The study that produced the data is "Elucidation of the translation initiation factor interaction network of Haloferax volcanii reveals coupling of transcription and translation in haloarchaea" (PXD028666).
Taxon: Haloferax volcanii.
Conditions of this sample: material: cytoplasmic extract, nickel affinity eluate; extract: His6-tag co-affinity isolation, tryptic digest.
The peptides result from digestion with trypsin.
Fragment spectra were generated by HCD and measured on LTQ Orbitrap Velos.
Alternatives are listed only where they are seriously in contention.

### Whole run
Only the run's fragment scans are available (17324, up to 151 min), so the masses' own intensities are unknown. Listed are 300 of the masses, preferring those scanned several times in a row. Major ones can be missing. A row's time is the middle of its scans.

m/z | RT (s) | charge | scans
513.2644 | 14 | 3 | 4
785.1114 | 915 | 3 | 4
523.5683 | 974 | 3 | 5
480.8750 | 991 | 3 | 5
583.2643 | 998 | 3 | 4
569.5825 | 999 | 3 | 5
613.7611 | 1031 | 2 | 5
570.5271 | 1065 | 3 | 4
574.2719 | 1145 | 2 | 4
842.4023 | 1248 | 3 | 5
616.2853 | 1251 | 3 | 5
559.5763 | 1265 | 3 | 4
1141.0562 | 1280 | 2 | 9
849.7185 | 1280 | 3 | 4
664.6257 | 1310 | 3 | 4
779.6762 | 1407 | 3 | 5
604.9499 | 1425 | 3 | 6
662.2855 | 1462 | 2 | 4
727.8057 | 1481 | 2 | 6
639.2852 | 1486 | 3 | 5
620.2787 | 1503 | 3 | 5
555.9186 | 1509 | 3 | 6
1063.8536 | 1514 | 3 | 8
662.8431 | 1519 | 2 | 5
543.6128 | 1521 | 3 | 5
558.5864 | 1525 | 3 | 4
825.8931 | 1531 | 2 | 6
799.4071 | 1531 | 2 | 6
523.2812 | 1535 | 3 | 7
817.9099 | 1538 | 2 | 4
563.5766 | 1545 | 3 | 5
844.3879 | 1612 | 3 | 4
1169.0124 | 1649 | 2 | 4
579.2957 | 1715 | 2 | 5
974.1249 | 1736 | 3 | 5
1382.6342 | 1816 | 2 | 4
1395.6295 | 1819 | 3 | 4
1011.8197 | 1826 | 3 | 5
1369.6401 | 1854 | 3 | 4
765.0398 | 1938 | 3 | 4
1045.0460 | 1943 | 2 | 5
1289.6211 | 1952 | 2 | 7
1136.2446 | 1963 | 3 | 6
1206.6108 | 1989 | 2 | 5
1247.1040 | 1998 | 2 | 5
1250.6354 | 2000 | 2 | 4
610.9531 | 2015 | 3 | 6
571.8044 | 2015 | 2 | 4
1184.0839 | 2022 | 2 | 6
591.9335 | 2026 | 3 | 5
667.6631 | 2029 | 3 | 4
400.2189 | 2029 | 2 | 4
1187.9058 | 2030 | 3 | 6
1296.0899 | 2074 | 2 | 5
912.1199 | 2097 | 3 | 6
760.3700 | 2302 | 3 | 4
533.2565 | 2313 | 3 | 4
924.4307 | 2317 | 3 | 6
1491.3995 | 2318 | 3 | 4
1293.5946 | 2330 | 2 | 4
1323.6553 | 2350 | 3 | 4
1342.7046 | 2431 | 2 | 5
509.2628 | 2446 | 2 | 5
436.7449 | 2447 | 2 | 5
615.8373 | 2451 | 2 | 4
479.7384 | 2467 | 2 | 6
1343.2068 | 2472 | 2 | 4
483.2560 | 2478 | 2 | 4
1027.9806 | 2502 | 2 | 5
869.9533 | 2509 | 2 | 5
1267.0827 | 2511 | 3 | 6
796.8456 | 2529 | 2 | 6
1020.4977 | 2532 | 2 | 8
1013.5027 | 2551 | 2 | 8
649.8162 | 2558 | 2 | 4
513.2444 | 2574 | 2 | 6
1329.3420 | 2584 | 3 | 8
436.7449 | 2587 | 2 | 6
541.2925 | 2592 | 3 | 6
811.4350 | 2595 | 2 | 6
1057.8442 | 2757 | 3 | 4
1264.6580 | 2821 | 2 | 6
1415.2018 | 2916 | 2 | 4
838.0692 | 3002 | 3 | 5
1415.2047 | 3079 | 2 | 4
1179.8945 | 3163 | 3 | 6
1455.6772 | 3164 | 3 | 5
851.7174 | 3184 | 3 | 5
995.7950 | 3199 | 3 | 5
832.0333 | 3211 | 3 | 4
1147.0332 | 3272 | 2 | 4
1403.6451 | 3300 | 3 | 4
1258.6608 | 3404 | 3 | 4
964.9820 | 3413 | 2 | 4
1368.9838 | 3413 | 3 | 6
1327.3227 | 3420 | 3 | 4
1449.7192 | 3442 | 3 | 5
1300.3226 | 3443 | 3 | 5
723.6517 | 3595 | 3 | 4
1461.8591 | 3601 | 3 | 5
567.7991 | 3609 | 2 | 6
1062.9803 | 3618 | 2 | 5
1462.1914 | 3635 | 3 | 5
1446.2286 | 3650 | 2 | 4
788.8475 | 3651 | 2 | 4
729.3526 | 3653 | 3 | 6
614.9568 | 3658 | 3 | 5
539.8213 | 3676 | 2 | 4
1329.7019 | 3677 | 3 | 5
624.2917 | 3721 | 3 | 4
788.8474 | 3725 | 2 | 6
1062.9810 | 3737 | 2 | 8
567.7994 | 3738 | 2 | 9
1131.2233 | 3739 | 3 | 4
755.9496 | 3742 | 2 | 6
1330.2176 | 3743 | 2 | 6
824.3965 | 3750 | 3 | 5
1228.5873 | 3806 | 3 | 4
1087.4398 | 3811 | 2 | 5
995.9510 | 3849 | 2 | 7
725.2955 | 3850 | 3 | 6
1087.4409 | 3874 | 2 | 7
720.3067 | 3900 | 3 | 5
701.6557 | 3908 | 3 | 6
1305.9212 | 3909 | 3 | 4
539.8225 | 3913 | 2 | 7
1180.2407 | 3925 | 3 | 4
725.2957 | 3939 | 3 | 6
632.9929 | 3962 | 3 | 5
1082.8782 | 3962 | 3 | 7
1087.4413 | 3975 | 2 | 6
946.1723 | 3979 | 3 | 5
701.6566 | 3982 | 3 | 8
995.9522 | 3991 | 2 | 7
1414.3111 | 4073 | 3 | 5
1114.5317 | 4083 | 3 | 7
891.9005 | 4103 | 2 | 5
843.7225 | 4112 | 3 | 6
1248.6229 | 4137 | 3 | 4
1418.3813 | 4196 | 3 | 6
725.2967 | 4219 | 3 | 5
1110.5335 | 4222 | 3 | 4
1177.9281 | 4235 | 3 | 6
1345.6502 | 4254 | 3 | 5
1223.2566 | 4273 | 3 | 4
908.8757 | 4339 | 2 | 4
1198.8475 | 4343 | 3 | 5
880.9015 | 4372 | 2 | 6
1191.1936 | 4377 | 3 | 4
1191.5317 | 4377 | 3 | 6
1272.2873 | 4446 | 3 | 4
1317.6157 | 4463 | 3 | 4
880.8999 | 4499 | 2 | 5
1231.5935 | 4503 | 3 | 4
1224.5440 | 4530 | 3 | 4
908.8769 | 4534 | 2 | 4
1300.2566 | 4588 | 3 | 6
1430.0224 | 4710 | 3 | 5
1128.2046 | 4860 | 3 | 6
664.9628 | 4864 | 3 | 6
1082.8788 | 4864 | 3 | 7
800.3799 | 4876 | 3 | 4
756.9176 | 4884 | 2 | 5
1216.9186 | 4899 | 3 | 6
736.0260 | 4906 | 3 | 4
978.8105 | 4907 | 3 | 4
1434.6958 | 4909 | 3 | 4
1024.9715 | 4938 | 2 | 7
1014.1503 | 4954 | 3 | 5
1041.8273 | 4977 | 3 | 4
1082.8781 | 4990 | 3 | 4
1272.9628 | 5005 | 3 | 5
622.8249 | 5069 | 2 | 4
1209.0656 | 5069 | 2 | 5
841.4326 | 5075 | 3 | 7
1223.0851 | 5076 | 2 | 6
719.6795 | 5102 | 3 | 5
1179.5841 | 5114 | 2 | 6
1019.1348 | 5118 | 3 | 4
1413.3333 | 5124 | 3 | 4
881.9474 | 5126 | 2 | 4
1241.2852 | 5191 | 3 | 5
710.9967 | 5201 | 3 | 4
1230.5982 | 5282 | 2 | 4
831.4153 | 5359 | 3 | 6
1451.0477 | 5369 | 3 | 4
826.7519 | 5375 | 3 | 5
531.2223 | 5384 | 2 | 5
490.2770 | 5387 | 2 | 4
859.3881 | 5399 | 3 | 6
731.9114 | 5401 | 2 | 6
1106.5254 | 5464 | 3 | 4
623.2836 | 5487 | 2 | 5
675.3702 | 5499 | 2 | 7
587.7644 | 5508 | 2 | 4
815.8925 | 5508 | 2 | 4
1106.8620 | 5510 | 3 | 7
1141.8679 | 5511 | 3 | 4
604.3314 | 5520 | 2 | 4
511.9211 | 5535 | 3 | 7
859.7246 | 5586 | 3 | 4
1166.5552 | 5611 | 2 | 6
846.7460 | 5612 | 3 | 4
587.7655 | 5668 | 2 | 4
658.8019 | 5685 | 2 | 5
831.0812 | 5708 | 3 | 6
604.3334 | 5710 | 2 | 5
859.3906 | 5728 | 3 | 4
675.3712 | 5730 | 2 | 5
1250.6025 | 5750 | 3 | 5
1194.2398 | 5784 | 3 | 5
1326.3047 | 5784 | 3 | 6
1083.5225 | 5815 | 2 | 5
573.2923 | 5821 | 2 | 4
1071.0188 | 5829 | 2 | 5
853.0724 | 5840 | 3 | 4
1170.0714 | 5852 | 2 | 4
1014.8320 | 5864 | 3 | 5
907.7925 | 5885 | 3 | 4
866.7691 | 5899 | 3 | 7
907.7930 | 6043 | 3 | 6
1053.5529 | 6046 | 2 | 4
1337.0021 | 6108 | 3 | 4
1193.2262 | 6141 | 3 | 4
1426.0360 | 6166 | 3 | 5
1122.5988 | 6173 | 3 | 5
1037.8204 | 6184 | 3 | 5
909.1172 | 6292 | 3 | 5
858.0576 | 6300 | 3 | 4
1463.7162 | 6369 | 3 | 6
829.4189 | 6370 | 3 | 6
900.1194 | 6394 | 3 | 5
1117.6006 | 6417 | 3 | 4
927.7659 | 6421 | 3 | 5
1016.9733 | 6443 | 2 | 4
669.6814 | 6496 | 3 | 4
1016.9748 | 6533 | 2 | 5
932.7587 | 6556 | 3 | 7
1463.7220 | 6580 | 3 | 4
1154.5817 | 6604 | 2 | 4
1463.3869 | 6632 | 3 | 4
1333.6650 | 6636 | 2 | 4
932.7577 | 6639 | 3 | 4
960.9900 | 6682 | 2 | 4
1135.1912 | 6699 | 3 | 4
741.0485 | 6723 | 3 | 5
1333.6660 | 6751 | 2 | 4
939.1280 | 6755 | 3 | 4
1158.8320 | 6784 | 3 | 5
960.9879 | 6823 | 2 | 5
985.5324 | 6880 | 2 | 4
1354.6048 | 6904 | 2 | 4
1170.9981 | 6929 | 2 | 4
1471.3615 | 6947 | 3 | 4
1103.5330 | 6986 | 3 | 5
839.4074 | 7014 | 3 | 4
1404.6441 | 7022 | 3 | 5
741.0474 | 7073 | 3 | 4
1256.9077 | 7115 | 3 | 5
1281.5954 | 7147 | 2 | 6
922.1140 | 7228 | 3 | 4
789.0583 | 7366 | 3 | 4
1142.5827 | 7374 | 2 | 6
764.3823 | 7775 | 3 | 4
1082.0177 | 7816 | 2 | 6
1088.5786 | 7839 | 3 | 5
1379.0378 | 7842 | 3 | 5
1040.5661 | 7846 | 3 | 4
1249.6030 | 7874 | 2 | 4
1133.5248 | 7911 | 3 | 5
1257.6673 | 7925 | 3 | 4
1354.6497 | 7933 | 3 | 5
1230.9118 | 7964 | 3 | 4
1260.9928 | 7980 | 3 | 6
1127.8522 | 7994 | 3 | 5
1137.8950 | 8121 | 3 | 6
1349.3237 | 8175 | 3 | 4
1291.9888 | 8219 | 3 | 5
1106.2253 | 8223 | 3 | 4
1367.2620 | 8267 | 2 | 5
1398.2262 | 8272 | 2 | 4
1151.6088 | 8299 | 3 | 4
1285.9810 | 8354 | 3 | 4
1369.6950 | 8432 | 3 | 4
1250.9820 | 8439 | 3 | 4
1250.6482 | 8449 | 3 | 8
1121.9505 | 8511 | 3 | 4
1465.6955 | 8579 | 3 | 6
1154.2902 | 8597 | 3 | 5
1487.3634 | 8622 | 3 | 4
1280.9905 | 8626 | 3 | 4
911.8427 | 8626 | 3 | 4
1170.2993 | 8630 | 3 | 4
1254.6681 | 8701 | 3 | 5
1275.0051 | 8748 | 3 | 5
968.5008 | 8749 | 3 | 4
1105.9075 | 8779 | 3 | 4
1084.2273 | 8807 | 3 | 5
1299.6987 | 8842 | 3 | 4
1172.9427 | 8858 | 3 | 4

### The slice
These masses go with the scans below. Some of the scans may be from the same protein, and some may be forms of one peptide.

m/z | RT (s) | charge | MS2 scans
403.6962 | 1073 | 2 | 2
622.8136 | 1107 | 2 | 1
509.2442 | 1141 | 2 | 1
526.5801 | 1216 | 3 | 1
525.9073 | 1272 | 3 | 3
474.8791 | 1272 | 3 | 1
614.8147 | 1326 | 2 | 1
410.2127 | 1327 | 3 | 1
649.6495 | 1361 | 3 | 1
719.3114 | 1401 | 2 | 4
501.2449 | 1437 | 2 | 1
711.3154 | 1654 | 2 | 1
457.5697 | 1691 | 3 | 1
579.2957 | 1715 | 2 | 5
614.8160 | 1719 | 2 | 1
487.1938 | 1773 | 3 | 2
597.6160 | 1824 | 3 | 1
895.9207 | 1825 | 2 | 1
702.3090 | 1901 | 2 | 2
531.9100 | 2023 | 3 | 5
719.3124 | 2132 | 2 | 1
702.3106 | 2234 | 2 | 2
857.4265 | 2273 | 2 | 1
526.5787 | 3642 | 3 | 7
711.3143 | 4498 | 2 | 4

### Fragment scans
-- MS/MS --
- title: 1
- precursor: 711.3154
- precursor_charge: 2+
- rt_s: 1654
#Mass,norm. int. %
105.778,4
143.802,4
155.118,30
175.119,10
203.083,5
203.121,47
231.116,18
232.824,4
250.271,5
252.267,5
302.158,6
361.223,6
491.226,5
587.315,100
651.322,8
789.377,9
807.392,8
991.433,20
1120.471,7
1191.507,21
Ion assignments: 175.119 y1; 203.083 int MA; 203.121 a2; 231.116 b2; 302.158 b3; 361.223 y3; 587.315 y5; 789.377 y7; 991.433 y9; 1120.471 y10; 1191.507 y11
Best hit: VMAESDSDPESVR - 0.99
Protein: NUDIX domain-containing protein (JK351_12485, A0A8T5C3S2)

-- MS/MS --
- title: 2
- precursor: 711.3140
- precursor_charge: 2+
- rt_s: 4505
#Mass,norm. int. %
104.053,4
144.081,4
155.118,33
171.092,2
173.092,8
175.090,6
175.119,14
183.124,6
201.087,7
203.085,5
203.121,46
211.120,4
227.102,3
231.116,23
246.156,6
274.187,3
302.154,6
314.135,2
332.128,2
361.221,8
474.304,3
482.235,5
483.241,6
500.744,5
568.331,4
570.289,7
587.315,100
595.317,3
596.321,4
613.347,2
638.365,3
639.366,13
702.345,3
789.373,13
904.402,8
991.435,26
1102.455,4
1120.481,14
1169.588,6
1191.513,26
Same precursor as scan 1, but 48 min later. The peaks in common include scan 1's b3, y1, y3, y5, y7, y9, y10 and y11.
Ion assignments: 104.053 immonium M; 173.092 int AE-28; 175.090 int MA-28; 175.119 y1; 201.087 int AE; 203.085 int MA; 203.121 a2; 227.102 int PE; 231.116 b2; 274.187 y2; 302.154 b3; 314.135 int PES; 332.128 int MAE; 361.221 y3; 570.289 y5-17; 587.315 y5; 702.345 y6; 789.373 y7; 904.402 y8; 991.435 y9; 1120.481 y10; 1191.513 y11
Best hit: VMAESDSDPESVR - 0.99
Protein: NUDIX domain-containing protein (JK351_12485, A0A8T5C3S2)

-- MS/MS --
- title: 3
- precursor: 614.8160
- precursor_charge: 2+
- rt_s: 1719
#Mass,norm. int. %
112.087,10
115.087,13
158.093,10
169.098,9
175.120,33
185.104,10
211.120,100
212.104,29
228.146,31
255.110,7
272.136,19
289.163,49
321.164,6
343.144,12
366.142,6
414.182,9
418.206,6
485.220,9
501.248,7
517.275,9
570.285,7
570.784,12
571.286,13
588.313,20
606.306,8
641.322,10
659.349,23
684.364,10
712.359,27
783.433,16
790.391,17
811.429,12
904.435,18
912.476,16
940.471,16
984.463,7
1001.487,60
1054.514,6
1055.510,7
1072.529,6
Ion assignments: 112.087 immonium R-17; 158.093 y1-17; 175.120 y1; 211.120 b2-17; 212.104 int PN; 228.146 b2; 272.136 y2-17; 289.163 y2; 321.164 b6^2; 343.144 int PNM; 414.182 int PNMA; 418.206 y3; 485.220 int PNMAA; 501.248 y9^2; 517.275 y4; 570.285 b5; 570.784 y10-17^2; 571.286 y5-17; 588.313 y5; 606.306 prec-17^2; 641.322 b6; 659.349 y6; 684.364 a7; 712.359 b7; 783.433 a8; 790.391 y7; 811.429 b8; 904.435 y8; 912.476 a9; 940.471 b9; 984.463 y9-17; 1001.487 y9; 1054.514 b10; 1055.510 b10+i
Best hit: ARPNMAAVENR - 0.99
Protein: NUDIX domain-containing protein (JK351_12485, A0A8T5C3S2)

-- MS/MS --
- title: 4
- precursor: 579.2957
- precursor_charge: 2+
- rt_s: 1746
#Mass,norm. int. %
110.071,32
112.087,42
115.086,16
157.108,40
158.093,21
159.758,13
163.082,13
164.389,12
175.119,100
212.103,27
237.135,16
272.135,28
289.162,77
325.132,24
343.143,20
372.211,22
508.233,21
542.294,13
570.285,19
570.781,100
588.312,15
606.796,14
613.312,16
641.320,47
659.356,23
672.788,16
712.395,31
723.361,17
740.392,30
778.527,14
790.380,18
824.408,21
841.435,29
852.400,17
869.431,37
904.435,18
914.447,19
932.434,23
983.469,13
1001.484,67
Compared with scan 3, this peptide measures about 71.04 Da lighter. Shared peaks include that scan's y1, y2, y5, y6, y7, y8 and y9. Shifted by that mass: that scan's b6 to 570.285 (b5 here), b7 to 641.320 (b6 here), b8 to 740.392 (b7 here), b9 to 869.431 (b8 here), b10 to 983.469 (b9 here).
Ion assignments: 112.087 immonium R-17; 157.108 y1-18; 158.093 y1-17; 175.119 y1; 212.103 int PN; 237.135 b2-17; 272.135 y2-17; 289.162 y2; 343.143 int PNM; 570.285 b5; 570.781 prec-17^2; 588.312 y5; 641.320 b6; 659.356 y6; 712.395 a7; 723.361 b7-17; 740.392 b7; 790.380 y7; 841.435 a8; 852.400 b8-17; 869.431 b8; 904.435 y8; 983.469 b9; 1001.484 y9
Best hit: RPNMAAVENR - 0.99
Protein: NUDIX domain-containing protein (JK351_12485, A0A8T5C3S2)

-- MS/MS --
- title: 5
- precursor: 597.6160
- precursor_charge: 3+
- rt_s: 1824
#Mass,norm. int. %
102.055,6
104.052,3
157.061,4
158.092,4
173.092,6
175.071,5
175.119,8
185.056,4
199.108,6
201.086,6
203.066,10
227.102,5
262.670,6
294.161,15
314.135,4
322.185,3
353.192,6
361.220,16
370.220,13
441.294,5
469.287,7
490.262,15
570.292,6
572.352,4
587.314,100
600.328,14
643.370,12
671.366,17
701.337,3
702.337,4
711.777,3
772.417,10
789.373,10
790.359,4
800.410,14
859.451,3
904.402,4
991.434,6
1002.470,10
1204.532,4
Compared with scan 1, this peptide measures about 369.21 Da heavier. Recurring here: scan 1's y1, y3, y5, y7 and y9. Moved by the same mass: scan 1's b2 to 600.328 (b5 here), b3 to 671.366 (b6 here).
Ion assignments: 102.055 immonium E; 104.052 immonium M; 158.092 y1-17; 173.092 int AE-28; 175.071 int SD-28; 175.119 y1; 185.056 int SD-18; 199.108 int PE-28; 201.086 int AE; 203.066 int SD; 227.102 int PE; 294.161 y5^2; 314.135 int PES; 353.192 b3-17; 361.220 y3; 370.220 b3; 441.294 a4; 469.287 b4; 490.262 y4; 570.292 y5-17; 587.314 y5; 600.328 b5; 643.370 a6; 671.366 b6; 702.337 y6; 772.417 a7; 789.373 y7; 800.410 b7; 904.402 y8; 991.434 y9; 1002.470 b9; 1204.532 b11
Best hit: VNRVMAESDSDPESVR - 0.99
Protein: NUDIX domain-containing protein (JK351_12485, A0A8T5C3S2)

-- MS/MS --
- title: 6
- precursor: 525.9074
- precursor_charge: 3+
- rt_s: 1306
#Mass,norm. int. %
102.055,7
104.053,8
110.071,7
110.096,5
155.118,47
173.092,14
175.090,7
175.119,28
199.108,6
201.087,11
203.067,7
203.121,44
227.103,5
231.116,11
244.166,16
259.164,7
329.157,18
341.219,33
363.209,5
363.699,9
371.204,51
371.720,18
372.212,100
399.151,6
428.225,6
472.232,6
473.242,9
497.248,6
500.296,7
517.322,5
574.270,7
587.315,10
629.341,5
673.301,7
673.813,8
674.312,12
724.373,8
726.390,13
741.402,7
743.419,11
Ion assignments: 102.055 immonium E; 104.053 immonium M; 175.119 y1; 259.164 y4^2; 363.209 y6-18^2; 363.699 y6-17^2; 372.212 y6^2; 473.242 y8^2; 500.296 y4-17; 517.322 y4; 574.270 y10^2; 629.341 y5-17; 726.390 y6-17; 743.419 y6
Best hit: VM[+15.9949]AE[-18.0106]SDSDPESVRR - 0.25; else something unlisted - 0.75
Protein: NUDIX domain-containing protein (JK351_12485, A0A8T5C3S2), if the peptide is right

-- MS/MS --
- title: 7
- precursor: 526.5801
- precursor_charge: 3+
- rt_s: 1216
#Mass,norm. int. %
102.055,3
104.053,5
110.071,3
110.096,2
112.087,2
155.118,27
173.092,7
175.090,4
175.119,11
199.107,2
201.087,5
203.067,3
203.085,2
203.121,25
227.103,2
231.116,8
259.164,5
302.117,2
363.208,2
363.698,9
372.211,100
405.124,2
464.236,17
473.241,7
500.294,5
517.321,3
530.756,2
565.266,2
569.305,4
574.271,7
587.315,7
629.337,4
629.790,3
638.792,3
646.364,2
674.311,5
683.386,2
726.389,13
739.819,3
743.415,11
Relative to scan 1, this peptide measures about 156.10 Da heavier. Recurring here: scan 1's b2 and y1. Moved by the same mass: that scan's y3 to 517.321 (y4 here), y5 to 743.415 (y6 here).
Ion assignments: 102.055 immonium E; 104.053 immonium M; 112.087 immonium R-17; 173.092 int AE-28; 175.090 int MA-28; 175.119 y1; 199.107 int PE-28; 201.087 int AE; 203.067 int SD; 203.085 int MA; 203.121 a2; 227.103 int PE; 231.116 b2; 259.164 y4^2; 363.208 y6-18^2; 363.698 y6-17^2; 372.211 y6^2; 405.124 int SDSD; 464.236 y8-18^2; 473.241 y8^2; 500.294 y4-17; 517.321 y4; 530.756 y9^2; 565.266 y10-18^2; 569.305 int PESVR; 574.271 y10^2; 629.337 y5-17; 629.790 y11-18^2; 638.792 y11^2; 646.364 y5; 674.311 y12^2; 726.389 y6-17; 743.415 y6
Best hit: VMAESDSDPESVRR - 0.99
Protein: NUDIX domain-containing protein (JK351_12485, A0A8T5C3S2)

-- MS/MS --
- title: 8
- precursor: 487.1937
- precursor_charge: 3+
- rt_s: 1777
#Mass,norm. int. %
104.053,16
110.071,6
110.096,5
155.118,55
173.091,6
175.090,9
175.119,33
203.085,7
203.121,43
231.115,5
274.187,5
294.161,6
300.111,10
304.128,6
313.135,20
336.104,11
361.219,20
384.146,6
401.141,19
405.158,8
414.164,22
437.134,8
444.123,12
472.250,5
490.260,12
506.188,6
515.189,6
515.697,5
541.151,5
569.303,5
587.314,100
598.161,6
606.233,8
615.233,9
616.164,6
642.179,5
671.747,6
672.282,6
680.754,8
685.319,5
Against scan 1, the neutral mass is about 37.94 Da heavier. Shared peaks include scan 1's b2, y1, y3 and y5.
Ion assignments: 104.053 immonium M; 175.090 int MA-28; 175.119 y1; 203.085 int MA; 203.121 a2; 231.115 b2; 274.187 y2; 294.161 y5^2; 361.219 y3; 472.250 y4-18; 490.260 y4; 506.188 y9-18^2; 515.189 y9^2; 569.303 y5-18; 587.314 y5; 606.233 y11-18^2; 615.233 y11^2; 671.747 y12-18^2; 680.754 y12^2; 685.319 y6-17
Best hit: VMAESDSDPESVR and a calcium ion in place of two protons (+37.947 Da), position not fixed by the fragments - 0.90
Protein: NUDIX domain-containing protein (JK351_12485, A0A8T5C3S2)

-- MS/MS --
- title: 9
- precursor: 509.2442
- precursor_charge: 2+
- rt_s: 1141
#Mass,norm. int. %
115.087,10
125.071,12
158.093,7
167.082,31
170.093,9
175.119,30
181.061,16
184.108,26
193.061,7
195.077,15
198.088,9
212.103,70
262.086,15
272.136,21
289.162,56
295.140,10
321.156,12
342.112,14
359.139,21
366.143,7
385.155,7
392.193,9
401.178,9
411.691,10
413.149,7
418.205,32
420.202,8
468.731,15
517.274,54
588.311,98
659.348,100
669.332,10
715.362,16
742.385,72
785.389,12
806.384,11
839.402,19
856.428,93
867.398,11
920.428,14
Compared with scan 4, the neutral mass is about 140.10 Da lighter. The peaks in common include scan 4's y1, y2, y5 and y6.
Ion assignments: 158.093 y1-17; 175.119 y1; 184.108 a2; 195.077 b2-17; 212.103 b2; 262.086 int NM[+15.9949]; 272.136 y2-17; 289.162 y2; 295.140 b3-64; 342.112 b3-17; 359.139 b3; 401.178 y3-17; 413.149 b4-17; 418.205 y3; 517.274 y4; 588.311 y5; 659.348 y6; 742.385 y7-64; 806.384 y7; 856.428 y8-64; 920.428 y8
Best hit: PNM[+15.9949]AAVENR - 0.99
Protein: NUDIX domain-containing protein (JK351_12485, A0A8T5C3S2)

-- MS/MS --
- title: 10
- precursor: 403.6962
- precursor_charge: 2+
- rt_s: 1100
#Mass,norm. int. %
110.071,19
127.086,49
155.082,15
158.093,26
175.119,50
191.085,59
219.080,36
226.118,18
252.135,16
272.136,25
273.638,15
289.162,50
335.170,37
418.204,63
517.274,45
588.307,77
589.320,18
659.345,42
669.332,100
Relative to scan 9, this peptide measures about 211.10 Da lighter. Recurring here: scan 9's y1, y2, y3, y4, y5 and y6.
Ion assignments: 155.082 b2-64; 158.093 y1-17; 175.119 y1; 191.085 a2; 219.080 b2; 226.118 b3-64; 272.136 y2-17; 289.162 y2; 418.204 y3; 517.274 y4; 588.307 y5; 659.345 y6
Best hit: M[+15.9949]AAVENR - 0.99
Protein: NUDIX domain-containing protein (JK351_12485, A0A8T5C3S2)

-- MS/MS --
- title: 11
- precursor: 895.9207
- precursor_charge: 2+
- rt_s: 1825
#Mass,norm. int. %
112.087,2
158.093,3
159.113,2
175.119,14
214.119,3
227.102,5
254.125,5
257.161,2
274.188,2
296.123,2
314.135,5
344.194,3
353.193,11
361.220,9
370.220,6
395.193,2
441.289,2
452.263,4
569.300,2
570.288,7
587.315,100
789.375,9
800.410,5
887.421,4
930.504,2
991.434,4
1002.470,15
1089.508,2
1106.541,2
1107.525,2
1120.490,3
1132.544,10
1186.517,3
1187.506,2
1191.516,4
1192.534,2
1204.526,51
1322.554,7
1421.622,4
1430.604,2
Same neutral mass as scan 5, in a different charge state and at about the same time. Shared peaks include that scan's b7, b9, b11, y1, y3, y5, y7 and y9.
Ion assignments: 112.087 immonium R-17; 158.093 y1-17; 175.119 y1; 214.119 b2; 227.102 int PE; 257.161 y2-17; 274.188 y2; 296.123 int PES-18; 314.135 int PES; 344.194 y3-17; 353.193 b3-17; 361.220 y3; 370.220 b3; 452.263 b4-17; 569.300 y5-18; 570.288 y5-17; 587.315 y5; 789.375 y7; 800.410 b7; 991.434 y9; 1002.470 b9; 1089.508 b10; 1186.517 b11-18; 1187.506 b11-17; 1191.516 y11; 1204.526 b11; 1322.554 y12; 1421.622 y13
Best hit: VNRVMAESDSDPESVR - 0.99
Protein: NUDIX domain-containing protein (JK351_12485, A0A8T5C3S2)

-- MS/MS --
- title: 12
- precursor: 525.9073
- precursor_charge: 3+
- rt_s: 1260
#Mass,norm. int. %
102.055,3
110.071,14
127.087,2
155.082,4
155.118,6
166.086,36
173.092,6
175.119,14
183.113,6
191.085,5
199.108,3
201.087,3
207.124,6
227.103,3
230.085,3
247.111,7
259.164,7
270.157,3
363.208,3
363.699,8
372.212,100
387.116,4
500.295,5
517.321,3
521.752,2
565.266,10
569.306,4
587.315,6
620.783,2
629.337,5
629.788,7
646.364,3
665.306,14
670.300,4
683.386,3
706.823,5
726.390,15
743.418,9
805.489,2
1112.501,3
Ion assignments: 102.055 immonium E; 173.092 int AE-28; 175.119 y1; 183.113 b2-64; 199.108 int PE-28; 201.087 int AE; 227.103 int PE; 247.111 b2; 259.164 y4^2; 363.208 y6-18^2; 363.699 y6-17^2; 372.212 y6^2; 387.116 int SD[-18.0106]SD; 500.295 y4-17; 517.321 y4; 521.752 y9^2; 565.266 y10^2; 569.306 int PESVR; 620.783 y11-18^2; 629.337 y5-17; 629.788 y11^2; 646.364 y5; 665.306 y12^2; 726.390 y6-17; 743.418 y6; 1112.501 y10-17
Best hit: VM[+15.9949]AESD[-18.0106]SDPESVRR - 0.40; else VM[+15.9949]AESDSD[-18.0106]PESVRR - 0.40; else VM[+15.9949]AESDS[-18.0106]DPESVRR - 0.10
Protein: NUDIX domain-containing protein (JK351_12485, A0A8T5C3S2)

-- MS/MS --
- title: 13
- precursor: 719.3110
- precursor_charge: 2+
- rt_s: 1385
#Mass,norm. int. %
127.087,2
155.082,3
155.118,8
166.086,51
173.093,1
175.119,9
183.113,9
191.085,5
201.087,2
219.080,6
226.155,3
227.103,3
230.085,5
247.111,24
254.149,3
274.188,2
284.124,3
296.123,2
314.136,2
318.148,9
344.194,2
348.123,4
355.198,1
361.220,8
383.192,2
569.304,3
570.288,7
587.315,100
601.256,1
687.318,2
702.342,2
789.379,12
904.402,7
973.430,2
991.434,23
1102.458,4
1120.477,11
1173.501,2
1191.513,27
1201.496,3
Compared with scan 1, this peptide measures about 15.99 Da heavier. Shared peaks include scan 1's y1, y3, y5, y7, y9, y10 and y11. Shifted by that mass: scan 1's b2 to 247.111, b3 to 318.148.
Ion assignments: 173.093 int AE-28; 175.119 y1; 183.113 b2-64; 191.085 int M[+15.9949]A-28; 201.087 int AE; 219.080 int M[+15.9949]A; 227.103 int PE; 247.111 b2; 254.149 b3-64; 274.188 y2; 296.123 int PES-18; 314.136 int PES; 318.148 b3; 344.194 y3-17; 348.123 int M[+15.9949]AE; 361.220 y3; 383.192 b4-64; 569.304 y5-18; 570.288 y5-17; 587.315 y5; 702.342 y6; 789.379 y7; 904.402 y8; 973.430 y9-18; 991.434 y9; 1102.458 y10-18; 1120.477 y10; 1173.501 y11-18; 1191.513 y11
Best hit: VM[+15.9949]AESDSDPESVR - 0.99
Protein: NUDIX domain-containing protein (JK351_12485, A0A8T5C3S2)

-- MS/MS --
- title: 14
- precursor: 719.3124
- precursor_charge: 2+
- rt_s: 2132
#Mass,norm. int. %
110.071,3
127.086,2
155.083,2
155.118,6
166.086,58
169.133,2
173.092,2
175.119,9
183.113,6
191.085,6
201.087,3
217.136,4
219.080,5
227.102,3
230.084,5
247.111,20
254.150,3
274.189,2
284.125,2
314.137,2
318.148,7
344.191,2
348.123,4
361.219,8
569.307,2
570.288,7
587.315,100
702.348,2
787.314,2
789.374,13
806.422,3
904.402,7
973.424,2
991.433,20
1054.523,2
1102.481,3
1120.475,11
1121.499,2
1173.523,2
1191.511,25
The same precursor as scan 13, but 12 min later. Recurring here: that scan's y3, y5, y6, y7, y8, y9, y10 and y11.
Ion assignments: 173.092 int AE-28; 175.119 y1; 183.113 b2-64; 191.085 int M[+15.9949]A-28; 201.087 int AE; 219.080 int M[+15.9949]A; 227.102 int PE; 247.111 b2; 254.150 b3-64; 274.189 y2; 314.137 int PES; 318.148 b3; 344.191 y3-17; 348.123 int M[+15.9949]AE; 361.219 y3; 569.307 y5-18; 570.288 y5-17; 587.315 y5; 702.348 y6; 787.314 b8-64; 789.374 y7; 904.402 y8; 973.424 y9-18; 991.433 y9; 1120.475 y10; 1191.511 y11
Best hit: VM[+15.9949]AESDSDPESVR - 0.99
Protein: NUDIX domain-containing protein (JK351_12485, A0A8T5C3S2)

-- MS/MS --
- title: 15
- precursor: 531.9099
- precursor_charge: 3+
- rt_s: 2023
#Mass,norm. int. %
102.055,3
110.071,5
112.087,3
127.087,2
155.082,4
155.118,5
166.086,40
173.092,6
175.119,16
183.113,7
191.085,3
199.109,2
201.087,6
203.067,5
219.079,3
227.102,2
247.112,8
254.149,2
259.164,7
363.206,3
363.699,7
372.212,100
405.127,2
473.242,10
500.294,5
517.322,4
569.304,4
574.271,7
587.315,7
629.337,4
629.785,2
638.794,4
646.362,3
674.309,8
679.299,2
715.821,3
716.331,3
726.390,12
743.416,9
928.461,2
Against scan 7, the neutral mass is about 15.99 Da heavier. The peaks in common include that scan's y4^2, y5, y6, y6^2, y8^2, y10^2, y11^2 and y12^2. Shifted by that mass: scan 7's b2 to 247.112.
Ion assignments: 102.055 immonium E; 112.087 immonium R-17; 173.092 int AE-28; 175.119 y1; 183.113 b2-64; 191.085 int M[+15.9949]A-28; 199.109 int PE-28; 201.087 int AE; 203.067 int SD; 219.079 int M[+15.9949]A; 227.102 int PE; 247.112 b2; 254.149 b3-64; 259.164 y4^2; 363.206 y6-18^2; 363.699 y6-17^2; 372.212 y6^2; 405.127 int SDSD; 473.242 y8^2; 500.294 y4-17; 517.322 y4; 569.304 int PESVR; 574.271 y10^2; 629.337 y5-17; 629.785 y11-18^2; 638.794 y11^2; 646.362 y5; 674.309 y12^2; 726.390 y6-17; 743.416 y6
Best hit: VM[+15.9949]AESDSDPESVRR - 0.99
Protein: NUDIX domain-containing protein (JK351_12485, A0A8T5C3S2)

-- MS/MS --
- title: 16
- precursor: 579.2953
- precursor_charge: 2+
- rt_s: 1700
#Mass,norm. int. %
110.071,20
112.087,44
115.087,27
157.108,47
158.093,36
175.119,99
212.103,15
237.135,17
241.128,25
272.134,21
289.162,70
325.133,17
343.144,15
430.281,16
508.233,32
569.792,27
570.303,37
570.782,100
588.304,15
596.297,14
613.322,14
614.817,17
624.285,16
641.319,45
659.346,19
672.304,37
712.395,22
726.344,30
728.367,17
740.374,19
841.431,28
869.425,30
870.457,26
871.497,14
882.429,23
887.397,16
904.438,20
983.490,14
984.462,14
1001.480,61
The same precursor as scan 4. Recurring here: scan 4's b8, b9, y1, y2, y5, y6, y8 and y9.
Ion assignments: 112.087 immonium R-17; 157.108 y1-18; 158.093 y1-17; 175.119 y1; 212.103 int PN; 237.135 b2-17; 272.134 y2-17; 289.162 y2; 343.144 int PNM; 570.303 y5-18; 570.782 prec-17^2; 588.304 y5; 613.322 a6; 624.285 b6-17; 641.319 b6; 659.346 y6; 712.395 a7; 740.374 b7; 841.431 a8; 869.425 b8; 887.397 y8-17; 904.438 y8; 983.490 b9; 984.462 y9-17; 1001.480 y9
Best hit: RPNMAAVENR - 0.99
Protein: NUDIX domain-containing protein (JK351_12485, A0A8T5C3S2)

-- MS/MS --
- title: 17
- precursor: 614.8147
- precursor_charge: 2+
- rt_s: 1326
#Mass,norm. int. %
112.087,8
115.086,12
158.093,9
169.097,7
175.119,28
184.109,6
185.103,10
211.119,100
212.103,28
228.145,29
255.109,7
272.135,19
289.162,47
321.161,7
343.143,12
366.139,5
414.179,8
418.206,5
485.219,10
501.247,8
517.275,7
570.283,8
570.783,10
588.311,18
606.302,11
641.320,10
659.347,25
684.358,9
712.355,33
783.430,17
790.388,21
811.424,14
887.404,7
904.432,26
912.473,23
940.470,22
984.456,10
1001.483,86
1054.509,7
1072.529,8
Same precursor as scan 3, but 7 min earlier. Shared peaks include scan 3's y3, y4, y5, y6, y7, y8, y9 and y9^2.
Ion assignments: 112.087 immonium R-17; 158.093 y1-17; 175.119 y1; 184.109 int PN-28; 211.119 b2-17; 212.103 int PN; 228.145 b2; 272.135 y2-17; 289.162 y2; 321.161 b6^2; 343.143 int PNM; 414.179 int PNMA; 418.206 y3; 485.219 int PNMAA; 501.247 y9^2; 517.275 y4; 570.283 b5; 570.783 y10-17^2; 588.311 y5; 606.302 prec-17^2; 641.320 b6; 659.347 y6; 684.358 a7; 712.355 b7; 783.430 a8; 790.388 y7; 811.424 b8; 887.404 y8-17; 904.432 y8; 912.473 a9; 940.470 b9; 984.456 y9-17; 1001.483 y9; 1054.509 b10
Best hit: ARPNMAAVENR - 0.99
Protein: NUDIX domain-containing protein (JK351_12485, A0A8T5C3S2)

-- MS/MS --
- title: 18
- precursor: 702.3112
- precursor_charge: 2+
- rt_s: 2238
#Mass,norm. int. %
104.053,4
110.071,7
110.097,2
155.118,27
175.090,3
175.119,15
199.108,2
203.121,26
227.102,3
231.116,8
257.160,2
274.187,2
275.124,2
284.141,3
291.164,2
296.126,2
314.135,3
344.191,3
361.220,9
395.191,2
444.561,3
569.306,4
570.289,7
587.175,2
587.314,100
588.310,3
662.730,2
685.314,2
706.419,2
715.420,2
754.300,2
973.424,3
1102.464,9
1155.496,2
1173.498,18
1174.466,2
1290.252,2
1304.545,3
Against scan 2, the neutral mass is about 18.01 Da lighter. Recurring here: scan 2's b2, y1, y2, y3 and y5. Shifted by that mass: scan 2's y9 to 973.424, y10 to 1102.464, y11 to 1173.498.
Ion assignments: 104.053 immonium M; 175.119 y1; 199.108 int PE-28; 203.121 a2; 227.102 int PE; 231.116 b2; 257.160 y2-17; 274.187 y2; 284.141 b3-18; 296.126 int PES-18; 314.135 int PES; 344.191 y3-17; 361.220 y3; 395.191 y7^2; 569.306 y5-18; 570.289 y5-17; 587.314 y5; 685.314 y6-17; 973.424 y9; 1102.464 y10; 1155.496 y11-18; 1173.498 y11; 1304.545 y12
Best hit: VMAESD[-18.0106]SDPESVR - 0.55; else VMAES[-18.0106]DSDPESVR - 0.15; else VMAESDSD[-18.0106]PESVR - 0.05; else VMAE[-18.0106]SDSDPESVR - 0.05; else something unlisted - 0.20
Protein: NUDIX domain-containing protein (JK351_12485, A0A8T5C3S2)

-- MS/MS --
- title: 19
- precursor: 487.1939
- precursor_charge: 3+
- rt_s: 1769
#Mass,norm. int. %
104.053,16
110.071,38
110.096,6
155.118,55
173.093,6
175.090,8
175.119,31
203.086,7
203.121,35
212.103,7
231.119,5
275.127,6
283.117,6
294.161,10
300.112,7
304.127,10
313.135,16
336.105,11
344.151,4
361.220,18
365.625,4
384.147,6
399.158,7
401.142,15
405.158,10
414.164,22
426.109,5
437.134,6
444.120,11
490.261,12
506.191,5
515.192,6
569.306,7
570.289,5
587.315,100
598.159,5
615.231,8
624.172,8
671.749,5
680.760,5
The same precursor as scan 8 and at about the same time. Recurring here: scan 8's y1, y3, y4, y5, y5^2, y9^2, y11^2 and y12^2.
Ion assignments: 104.053 immonium M; 175.090 int MA-28; 175.119 y1; 203.086 int MA; 203.121 a2; 231.119 b2; 294.161 y5^2; 361.220 y3; 490.261 y4; 506.191 y9-18^2; 515.192 y9^2; 569.306 y5-18; 570.289 y5-17; 587.315 y5; 615.231 y11^2; 671.749 y12-18^2; 680.760 y12^2
Best hit: VMAESDSDPESVR, carrying a calcium ion in place of two protons (+37.947 Da) at an undetermined site - 0.90
Protein: NUDIX domain-containing protein (JK351_12485, A0A8T5C3S2)

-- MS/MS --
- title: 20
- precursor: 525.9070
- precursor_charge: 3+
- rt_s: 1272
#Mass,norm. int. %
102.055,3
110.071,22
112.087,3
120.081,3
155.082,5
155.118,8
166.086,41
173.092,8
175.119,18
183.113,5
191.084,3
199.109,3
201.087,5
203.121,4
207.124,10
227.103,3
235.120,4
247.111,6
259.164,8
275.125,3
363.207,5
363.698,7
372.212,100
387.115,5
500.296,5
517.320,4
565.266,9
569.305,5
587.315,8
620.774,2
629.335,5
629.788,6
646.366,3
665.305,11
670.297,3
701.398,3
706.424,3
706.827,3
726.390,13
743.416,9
Ion assignments: 102.055 immonium E; 112.087 immonium R-17; 173.092 int AE-28; 175.119 y1; 183.113 b2-64; 199.109 int PE-28; 201.087 int AE; 227.103 int PE; 247.111 b2; 259.164 y4^2; 363.207 y6-18^2; 363.698 y6-17^2; 372.212 y6^2; 387.115 int SD[-18.0106]SD; 500.296 y4-17; 517.320 y4; 565.266 y10^2; 569.305 int PESVR; 629.335 y5-17; 629.788 y11^2; 646.366 y5; 665.305 y12^2; 726.390 y6-17; 743.416 y6
Best hit: VM[+15.9949]AESD[-18.0106]SDPESVRR - 0.35; else VM[+15.9949]AESDSD[-18.0106]PESVRR - 0.35; else VM[+15.9949]AES[-18.0106]DSDPESVRR - 0.10; else VM[+15.9949]AESDS[-18.0106]DPESVRR - 0.10
Protein: NUDIX domain-containing protein (JK351_12485, A0A8T5C3S2)

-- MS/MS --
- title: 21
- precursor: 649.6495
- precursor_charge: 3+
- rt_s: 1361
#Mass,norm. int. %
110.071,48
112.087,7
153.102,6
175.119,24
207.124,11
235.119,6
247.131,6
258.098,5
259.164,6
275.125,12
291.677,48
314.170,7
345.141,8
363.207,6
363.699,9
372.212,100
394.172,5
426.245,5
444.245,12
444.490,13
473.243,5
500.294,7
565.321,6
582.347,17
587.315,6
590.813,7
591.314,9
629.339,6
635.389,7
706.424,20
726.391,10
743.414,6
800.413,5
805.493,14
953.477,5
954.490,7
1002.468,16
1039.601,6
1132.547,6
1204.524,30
Compared with scan 11, the neutral mass is about 156.10 Da heavier. Shared peaks include that scan's b7, b9, b11 and y1. Shifted by that mass: scan 11's y5 to 743.414 (y6 here).
Ion assignments: 112.087 immonium R-17; 175.119 y1; 259.164 y4^2; 363.207 y6-18^2; 363.699 y6-17^2; 372.212 y6^2; 473.243 y8^2; 500.294 y4-17; 629.339 y5-17; 726.391 y6-17; 743.414 y6; 800.413 b7; 1002.468 b9; 1204.524 b11
Best hit: VNRVMAESDSDPESVRR - 0.90
Protein: NUDIX domain-containing protein (JK351_12485, A0A8T5C3S2)

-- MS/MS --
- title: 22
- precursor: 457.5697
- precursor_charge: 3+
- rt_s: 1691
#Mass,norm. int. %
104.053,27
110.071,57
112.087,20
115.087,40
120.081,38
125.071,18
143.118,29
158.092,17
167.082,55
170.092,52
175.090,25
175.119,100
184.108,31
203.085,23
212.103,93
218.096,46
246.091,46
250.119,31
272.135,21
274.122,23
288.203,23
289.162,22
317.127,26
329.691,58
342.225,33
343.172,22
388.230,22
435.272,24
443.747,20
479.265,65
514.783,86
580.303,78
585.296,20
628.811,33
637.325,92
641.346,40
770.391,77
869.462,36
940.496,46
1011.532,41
Compared with scan 9, the neutral mass is about 353.21 Da heavier. Recurring here: scan 9's b2, y1 and y2.
Ion assignments: 104.053 immonium M; 112.087 immonium R-17; 158.092 y1-17; 175.090 int MA-28; 175.119 y1; 184.108 a2; 203.085 int MA; 212.103 b2; 218.096 int NM-28; 246.091 int NM; 272.135 y2-17; 274.122 int MAA; 289.162 y2; 317.127 int NMA; 329.691 y5^2; 388.230 y3; 443.747 y7^2; 479.265 y8^2; 514.783 y9^2; 580.303 y10^2; 628.811 y11-17^2; 637.325 y11^2; 641.346 y5-17; 770.391 y6-17; 869.462 y7-17; 940.496 y8-17; 1011.532 y9-17
Best hit: PNMAAVENRVNR - 0.99
Protein: NUDIX domain-containing protein (JK351_12485, A0A8T5C3S2)

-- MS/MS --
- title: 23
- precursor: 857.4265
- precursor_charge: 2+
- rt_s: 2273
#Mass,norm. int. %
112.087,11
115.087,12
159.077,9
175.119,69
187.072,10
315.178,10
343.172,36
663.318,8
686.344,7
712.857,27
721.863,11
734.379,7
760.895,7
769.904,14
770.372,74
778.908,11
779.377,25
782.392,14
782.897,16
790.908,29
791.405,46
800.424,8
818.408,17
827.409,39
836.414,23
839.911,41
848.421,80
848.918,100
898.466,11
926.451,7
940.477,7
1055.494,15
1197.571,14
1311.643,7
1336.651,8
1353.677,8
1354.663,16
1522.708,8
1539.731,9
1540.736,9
Compared with scan 3, this peptide measures about 485.22 Da heavier. Shared peaks include scan 3's y1. Moved by the same mass: that scan's b5 to 1055.494 (b10 here), b10 to 1539.731 (b14 here).
Ion assignments: 112.087 immonium R-17; 159.077 a2; 175.119 y1; 187.072 b2; 315.178 a3; 343.172 b3; 663.318 b12^2; 686.344 y12^2; 712.857 b13^2; 770.372 b14^2; 790.908 y14-18^2; 791.405 y14-17^2; 848.421 prec-18^2; 848.918 prec-17^2; 926.451 b9; 1055.494 b10; 1353.677 y12-18; 1354.663 y12-17; 1522.708 b14-17; 1539.731 b14; 1540.736 b14+i
Best hit: DARPNMAAVENRVN[+0.9840]R - 0.99
Protein: NUDIX domain-containing protein (JK351_12485, A0A8T5C3S2)

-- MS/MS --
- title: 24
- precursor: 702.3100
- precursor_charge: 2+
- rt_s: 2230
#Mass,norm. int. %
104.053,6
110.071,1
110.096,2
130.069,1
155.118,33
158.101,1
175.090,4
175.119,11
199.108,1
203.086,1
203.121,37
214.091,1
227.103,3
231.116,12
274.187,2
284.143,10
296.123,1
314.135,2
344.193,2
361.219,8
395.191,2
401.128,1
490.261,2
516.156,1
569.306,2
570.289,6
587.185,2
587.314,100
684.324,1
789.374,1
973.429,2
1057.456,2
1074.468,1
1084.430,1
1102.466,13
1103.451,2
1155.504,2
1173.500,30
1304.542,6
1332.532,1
Against scan 2, this peptide measures about 18.01 Da lighter. Recurring here: that scan's b2, y1, y2, y3, y5 and y7. Moved by the same mass: scan 2's y9 to 973.429, y10 to 1102.466, y11 to 1173.500.
Ion assignments: 104.053 immonium M; 175.090 int MA-28; 175.119 y1; 199.108 int PE-28; 203.086 int MA; 203.121 a2; 227.103 int PE; 231.116 b2; 274.187 y2; 284.143 b3-18; 296.123 int PES-18; 314.135 int PES; 344.193 y3-17; 361.219 y3; 395.191 y7^2; 401.128 int ESD[-18.0106]S; 490.261 y4; 569.306 y5-18; 570.289 y5-17; 587.314 y5; 684.324 y6-18; 789.374 y7; 973.429 y9; 1102.466 y10; 1173.500 y11; 1304.542 y12
Best hit: VMAESD[-18.0106]SDPESVR - 0.60; else VMAES[-18.0106]DSDPESVR - 0.15; else VMAE[-18.0106]SDSDPESVR - 0.10; else something unlisted - 0.15
Protein: NUDIX domain-containing protein (JK351_12485, A0A8T5C3S2)

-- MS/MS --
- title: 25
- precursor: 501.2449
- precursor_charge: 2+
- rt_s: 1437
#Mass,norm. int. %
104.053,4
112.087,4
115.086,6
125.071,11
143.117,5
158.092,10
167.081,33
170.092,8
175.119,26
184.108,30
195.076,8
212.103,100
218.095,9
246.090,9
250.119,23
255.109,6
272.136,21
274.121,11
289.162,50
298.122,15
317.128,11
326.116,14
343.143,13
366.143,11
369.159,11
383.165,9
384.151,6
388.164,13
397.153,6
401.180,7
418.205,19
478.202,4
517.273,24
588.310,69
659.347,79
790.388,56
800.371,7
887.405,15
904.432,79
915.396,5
Against scan 9, the neutral mass is about 16.00 Da lighter. Shared peaks include that scan's b2, y1, y2, y3, y4, y5 and y6. Moved by the same mass: scan 9's b3 to 343.143, y7 to 790.388, y8 to 904.432.
Ion assignments: 104.053 immonium M; 112.087 immonium R-17; 158.092 y1-17; 175.119 y1; 184.108 a2; 195.076 b2-17; 212.103 b2; 218.095 int NM-28; 246.090 int NM; 272.136 y2-17; 274.121 int MAA; 289.162 y2; 317.128 int NMA; 326.116 b3-17; 343.143 b3; 388.164 int NMAA; 397.153 b4-17; 401.180 y3-17; 418.205 y3; 517.273 y4; 588.310 y5; 659.347 y6; 790.388 y7; 887.405 y8-17; 904.432 y8
Best hit: PNMAAVENR - 0.99
Protein: NUDIX domain-containing protein (JK351_12485, A0A8T5C3S2)

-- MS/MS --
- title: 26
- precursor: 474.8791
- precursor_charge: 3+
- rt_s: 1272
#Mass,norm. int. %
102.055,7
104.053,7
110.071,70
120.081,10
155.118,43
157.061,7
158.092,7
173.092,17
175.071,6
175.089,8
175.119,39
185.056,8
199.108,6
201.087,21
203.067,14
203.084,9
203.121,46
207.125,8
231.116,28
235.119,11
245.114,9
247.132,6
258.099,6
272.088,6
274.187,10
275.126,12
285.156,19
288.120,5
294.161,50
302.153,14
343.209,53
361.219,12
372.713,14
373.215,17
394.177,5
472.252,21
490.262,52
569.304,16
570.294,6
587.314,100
Ion assignments: 102.055 immonium E; 104.053 immonium M; 158.092 y1-17; 173.092 int AE-28; 175.071 int SD-28; 175.089 int MA-28; 175.119 y1; 185.056 int SD-18; 201.087 int AE; 203.067 int SD; 203.084 int MA; 203.121 a2; 231.116 b2; 274.187 y2; 285.156 y5-18^2; 288.120 int AES; 294.161 y5^2; 302.153 b3; 343.209 y3-18; 361.219 y3; 472.252 y4-18; 490.262 y4; 569.304 y5-18; 570.294 y5-17; 587.314 y5
Best hit: VMAESDSDPESVR at M+1 - 0.99
Protein: NUDIX domain-containing protein (JK351_12485, A0A8T5C3S2)

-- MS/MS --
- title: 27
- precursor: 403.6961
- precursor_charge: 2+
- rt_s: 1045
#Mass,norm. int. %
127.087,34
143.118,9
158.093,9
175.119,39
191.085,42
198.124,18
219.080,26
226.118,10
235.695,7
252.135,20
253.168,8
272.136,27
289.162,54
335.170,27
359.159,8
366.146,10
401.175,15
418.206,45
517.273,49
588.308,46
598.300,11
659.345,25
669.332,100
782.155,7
The same precursor as scan 10. The peaks in common include that scan's b2, y1, y2, y3, y4, y5 and y6.
Ion assignments: 158.093 y1-17; 175.119 y1; 191.085 a2; 219.080 b2; 226.118 b3-64; 272.136 y2-17; 289.162 y2; 401.175 y3-17; 418.206 y3; 517.273 y4; 588.308 y5; 659.345 y6
Best hit: M[+15.9949]AAVENR - 0.99
Protein: NUDIX domain-containing protein (JK351_12485, A0A8T5C3S2)

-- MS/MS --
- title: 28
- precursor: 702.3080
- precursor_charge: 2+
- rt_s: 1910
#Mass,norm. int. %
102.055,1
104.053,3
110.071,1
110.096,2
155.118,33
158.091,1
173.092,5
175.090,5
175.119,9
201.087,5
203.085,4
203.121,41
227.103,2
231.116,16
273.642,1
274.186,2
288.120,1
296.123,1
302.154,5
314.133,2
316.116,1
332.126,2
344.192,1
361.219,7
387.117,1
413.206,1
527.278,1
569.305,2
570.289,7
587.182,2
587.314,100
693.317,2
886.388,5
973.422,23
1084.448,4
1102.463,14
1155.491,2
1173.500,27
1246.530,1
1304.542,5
Ion assignments: 102.055 immonium E; 104.053 immonium M; 158.091 y1-17; 173.092 int AE-28; 175.090 int MA-28; 175.119 y1; 201.087 int AE; 203.085 int MA; 203.121 a2; 227.103 int PE; 231.116 b2; 274.186 y2; 288.120 int AES; 296.123 int PES-18; 302.154 b3; 314.133 int PES; 332.126 int MAE; 344.192 y3-17; 361.219 y3; 387.117 int SD[-18.0106]SD; 413.206 int PESV; 569.305 y5-18; 570.289 y5-17; 587.314 y5; 886.388 y8; 973.422 y9; 1084.448 y10-18; 1102.463 y10; 1155.491 y11-18; 1173.500 y11; 1304.542 y12
Best hit: VMAESD[-18.0106]SDPESVR - 0.40; else VMAESDSD[-18.0106]PESVR - 0.40; else VMAESDS[-18.0106]DPESVR - 0.10
Protein: NUDIX domain-containing protein (JK351_12485, A0A8T5C3S2)

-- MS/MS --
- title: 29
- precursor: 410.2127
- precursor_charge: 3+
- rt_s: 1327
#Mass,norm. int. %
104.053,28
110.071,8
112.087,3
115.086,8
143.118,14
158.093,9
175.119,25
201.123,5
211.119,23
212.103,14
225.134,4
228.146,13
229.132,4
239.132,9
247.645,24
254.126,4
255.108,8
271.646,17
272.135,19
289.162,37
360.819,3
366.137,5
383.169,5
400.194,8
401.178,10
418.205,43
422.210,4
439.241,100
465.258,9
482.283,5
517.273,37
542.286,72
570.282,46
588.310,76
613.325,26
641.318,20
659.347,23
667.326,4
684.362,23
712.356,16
The same neutral mass as scan 3, in a different charge state, but 7 min earlier. Recurring here: scan 3's b6, b7, y1, y2, y3, y4, y5 and y6.
Ion assignments: 104.053 immonium M; 112.087 immonium R-17; 158.093 y1-17; 175.119 y1; 211.119 b2-17; 212.103 int PN; 228.146 b2; 272.135 y2-17; 289.162 y2; 400.194 y3-18; 401.178 y3-17; 418.205 y3; 422.210 b4-17; 439.241 b4; 517.273 y4; 542.286 a5; 570.282 b5; 588.310 y5; 613.325 a6; 641.318 b6; 659.347 y6; 684.362 a7; 712.356 b7
Best hit: ARPNMAAVENR - 0.99
Protein: NUDIX domain-containing protein (JK351_12485, A0A8T5C3S2)

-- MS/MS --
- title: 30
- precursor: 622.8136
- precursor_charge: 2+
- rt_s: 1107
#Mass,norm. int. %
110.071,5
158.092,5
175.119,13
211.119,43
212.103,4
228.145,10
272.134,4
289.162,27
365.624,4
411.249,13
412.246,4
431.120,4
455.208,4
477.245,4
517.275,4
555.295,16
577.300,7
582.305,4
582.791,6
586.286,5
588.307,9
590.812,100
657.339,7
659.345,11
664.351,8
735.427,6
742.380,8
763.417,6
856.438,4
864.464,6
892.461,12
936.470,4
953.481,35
Compared with scan 3, the neutral mass is about 16.00 Da heavier. The peaks in common include scan 3's b2, y1, y2, y4, y5 and y6. Moved by the same mass: scan 3's b5 to 586.286.
Ion assignments: 158.092 y1-17; 175.119 y1; 211.119 b2-17; 228.145 b2; 272.134 y2-17; 289.162 y2; 517.275 y4; 586.286 b5; 588.307 y5; 590.812 prec-64^2; 659.345 y6; 664.351 b7-64; 742.380 y7-64; 763.417 b8-64; 892.461 b9-64; 953.481 y9-64
Best hit: ARPNM[+15.9949]AAVENR - 0.90; else ARP[+15.9949]NMAAVENR - 0.05
Protein: NUDIX domain-containing protein (JK351_12485, A0A8T5C3S2)

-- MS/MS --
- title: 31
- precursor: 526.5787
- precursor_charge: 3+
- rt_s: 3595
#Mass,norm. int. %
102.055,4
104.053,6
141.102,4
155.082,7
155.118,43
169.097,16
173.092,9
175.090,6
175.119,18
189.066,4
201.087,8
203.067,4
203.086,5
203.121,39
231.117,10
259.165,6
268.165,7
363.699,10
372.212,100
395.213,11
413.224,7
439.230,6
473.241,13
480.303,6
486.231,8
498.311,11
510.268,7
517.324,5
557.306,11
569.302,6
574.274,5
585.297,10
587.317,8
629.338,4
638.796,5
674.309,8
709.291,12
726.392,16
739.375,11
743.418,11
The same precursor as scan 7, but 40 min later. Shared peaks include that scan's y4, y4^2, y6, y6^2, y8^2, y10^2, y11^2 and y12^2.
Ion assignments: 102.055 immonium E; 104.053 immonium M; 173.092 int AE-28; 175.090 int MA-28; 175.119 y1; 201.087 int AE; 203.067 int SD; 203.086 int MA; 203.121 a2; 231.117 b2; 259.165 y4^2; 363.699 y6-17^2; 372.212 y6^2; 473.241 y8^2; 517.324 y4; 569.302 int PESVR; 574.274 y10^2; 629.338 y5-17; 638.796 y11^2; 674.309 y12^2; 726.392 y6-17; 743.418 y6
Best hit: VMAESDSDPESVRR - 0.99
Protein: NUDIX domain-containing protein (JK351_12485, A0A8T5C3S2)

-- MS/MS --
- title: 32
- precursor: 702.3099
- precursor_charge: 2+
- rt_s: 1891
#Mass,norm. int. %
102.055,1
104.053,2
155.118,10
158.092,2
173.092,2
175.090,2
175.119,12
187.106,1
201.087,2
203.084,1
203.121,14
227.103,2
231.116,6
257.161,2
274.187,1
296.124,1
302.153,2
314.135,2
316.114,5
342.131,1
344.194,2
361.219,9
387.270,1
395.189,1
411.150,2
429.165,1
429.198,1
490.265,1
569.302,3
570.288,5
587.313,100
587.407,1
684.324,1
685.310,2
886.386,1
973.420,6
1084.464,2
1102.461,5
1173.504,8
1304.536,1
Ion assignments: 102.055 immonium E; 104.053 immonium M; 158.092 y1-17; 173.092 int AE-28; 175.090 int MA-28; 175.119 y1; 187.106 int SV; 201.087 int AE; 203.084 int MA; 203.121 a2; 227.103 int PE; 231.116 b2; 257.161 y2-17; 274.187 y2; 296.124 int PES-18; 302.153 b3; 314.135 int PES; 344.194 y3-17; 361.219 y3; 411.150 int SD[-18.0106]PE; 490.265 y4; 569.302 y5-18; 570.288 y5-17; 587.313 y5; 684.324 y6; 886.386 y8; 973.420 y9; 1084.464 y10-18; 1102.461 y10; 1173.504 y11; 1304.536 y12
Best hit: VMAESDSD[-18.0106]PESVR - 0.50; else VMAESD[-18.0106]SDPESVR - 0.35; else something unlisted - 0.15
Protein: NUDIX domain-containing protein (JK351_12485, A0A8T5C3S2)

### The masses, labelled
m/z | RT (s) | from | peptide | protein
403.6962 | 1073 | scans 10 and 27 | M[+15.9949]AAVENR | NUDIX domain-containing protein (A0A8T5C3S2)
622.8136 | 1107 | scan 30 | ARPNM[+15.9949]AAVENR (site uncertain) | NUDIX domain-containing protein (A0A8T5C3S2)
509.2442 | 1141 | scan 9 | PNM[+15.9949]AAVENR | NUDIX domain-containing protein (A0A8T5C3S2)
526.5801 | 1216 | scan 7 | VMAESDSDPESVRR | NUDIX domain-containing protein (A0A8T5C3S2)
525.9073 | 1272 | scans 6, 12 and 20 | VM[+15.9949]AESD[-18.0106]SDPESVRR (site uncertain) | NUDIX domain-containing protein (A0A8T5C3S2)
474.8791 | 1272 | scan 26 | VMAESDSDPESVR at M+1 | NUDIX domain-containing protein (A0A8T5C3S2)
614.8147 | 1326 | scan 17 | ARPNMAAVENR | NUDIX domain-containing protein (A0A8T5C3S2)
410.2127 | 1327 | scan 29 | ARPNMAAVENR | NUDIX domain-containing protein (A0A8T5C3S2)
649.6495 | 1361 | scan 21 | VNRVMAESDSDPESVRR | NUDIX domain-containing protein (A0A8T5C3S2)
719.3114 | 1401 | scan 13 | VM[+15.9949]AESDSDPESVR | NUDIX domain-containing protein (A0A8T5C3S2)
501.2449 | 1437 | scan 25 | PNMAAVENR | NUDIX domain-containing protein (A0A8T5C3S2)
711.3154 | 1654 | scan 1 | VMAESDSDPESVR | NUDIX domain-containing protein (A0A8T5C3S2)
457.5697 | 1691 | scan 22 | PNMAAVENRVNR | NUDIX domain-containing protein (A0A8T5C3S2)
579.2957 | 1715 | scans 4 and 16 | RPNMAAVENR | NUDIX domain-containing protein (A0A8T5C3S2)
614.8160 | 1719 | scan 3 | ARPNMAAVENR | NUDIX domain-containing protein (A0A8T5C3S2)
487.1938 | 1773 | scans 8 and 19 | VMAESDSDPESVR with a calcium ion in place of two protons (+37.947 Da); the site is not settled | NUDIX domain-containing protein (A0A8T5C3S2)
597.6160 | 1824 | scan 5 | VNRVMAESDSDPESVR | NUDIX domain-containing protein (A0A8T5C3S2)
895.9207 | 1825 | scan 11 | VNRVMAESDSDPESVR | NUDIX domain-containing protein (A0A8T5C3S2)
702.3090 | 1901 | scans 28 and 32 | VMAESDSD[-18.0106]PESVR (site uncertain) | NUDIX domain-containing protein (A0A8T5C3S2)
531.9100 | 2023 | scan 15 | VM[+15.9949]AESDSDPESVRR | NUDIX domain-containing protein (A0A8T5C3S2)
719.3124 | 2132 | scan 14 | VM[+15.9949]AESDSDPESVR | NUDIX domain-containing protein (A0A8T5C3S2)
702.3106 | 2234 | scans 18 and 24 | VMAESD[-18.0106]SDPESVR (site uncertain) | NUDIX domain-containing protein (A0A8T5C3S2)
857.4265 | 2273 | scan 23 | DARPNMAAVENRVN[+0.9840]R | NUDIX domain-containing protein (A0A8T5C3S2)
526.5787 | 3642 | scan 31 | VMAESDSDPESVRR | NUDIX domain-containing protein (A0A8T5C3S2)
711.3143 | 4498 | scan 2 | VMAESDSDPESVR | NUDIX domain-containing protein (A0A8T5C3S2)

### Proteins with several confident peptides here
- Scans 1, 2, 3, 4, 5, 7, 8, 9, 10, 11, 12, 13, 14, 15, 16, 17, 18, 19, 20, 21, 22, 23, 24, 25, 26, 27, 28, 29, 30, 31 and 32: 10 peptides of NUDIX domain-containing protein (JK351_12485, A0A8T5C3S2). These scans cover residues 177-205 of its 413 residues. Scan 6 may belong here too.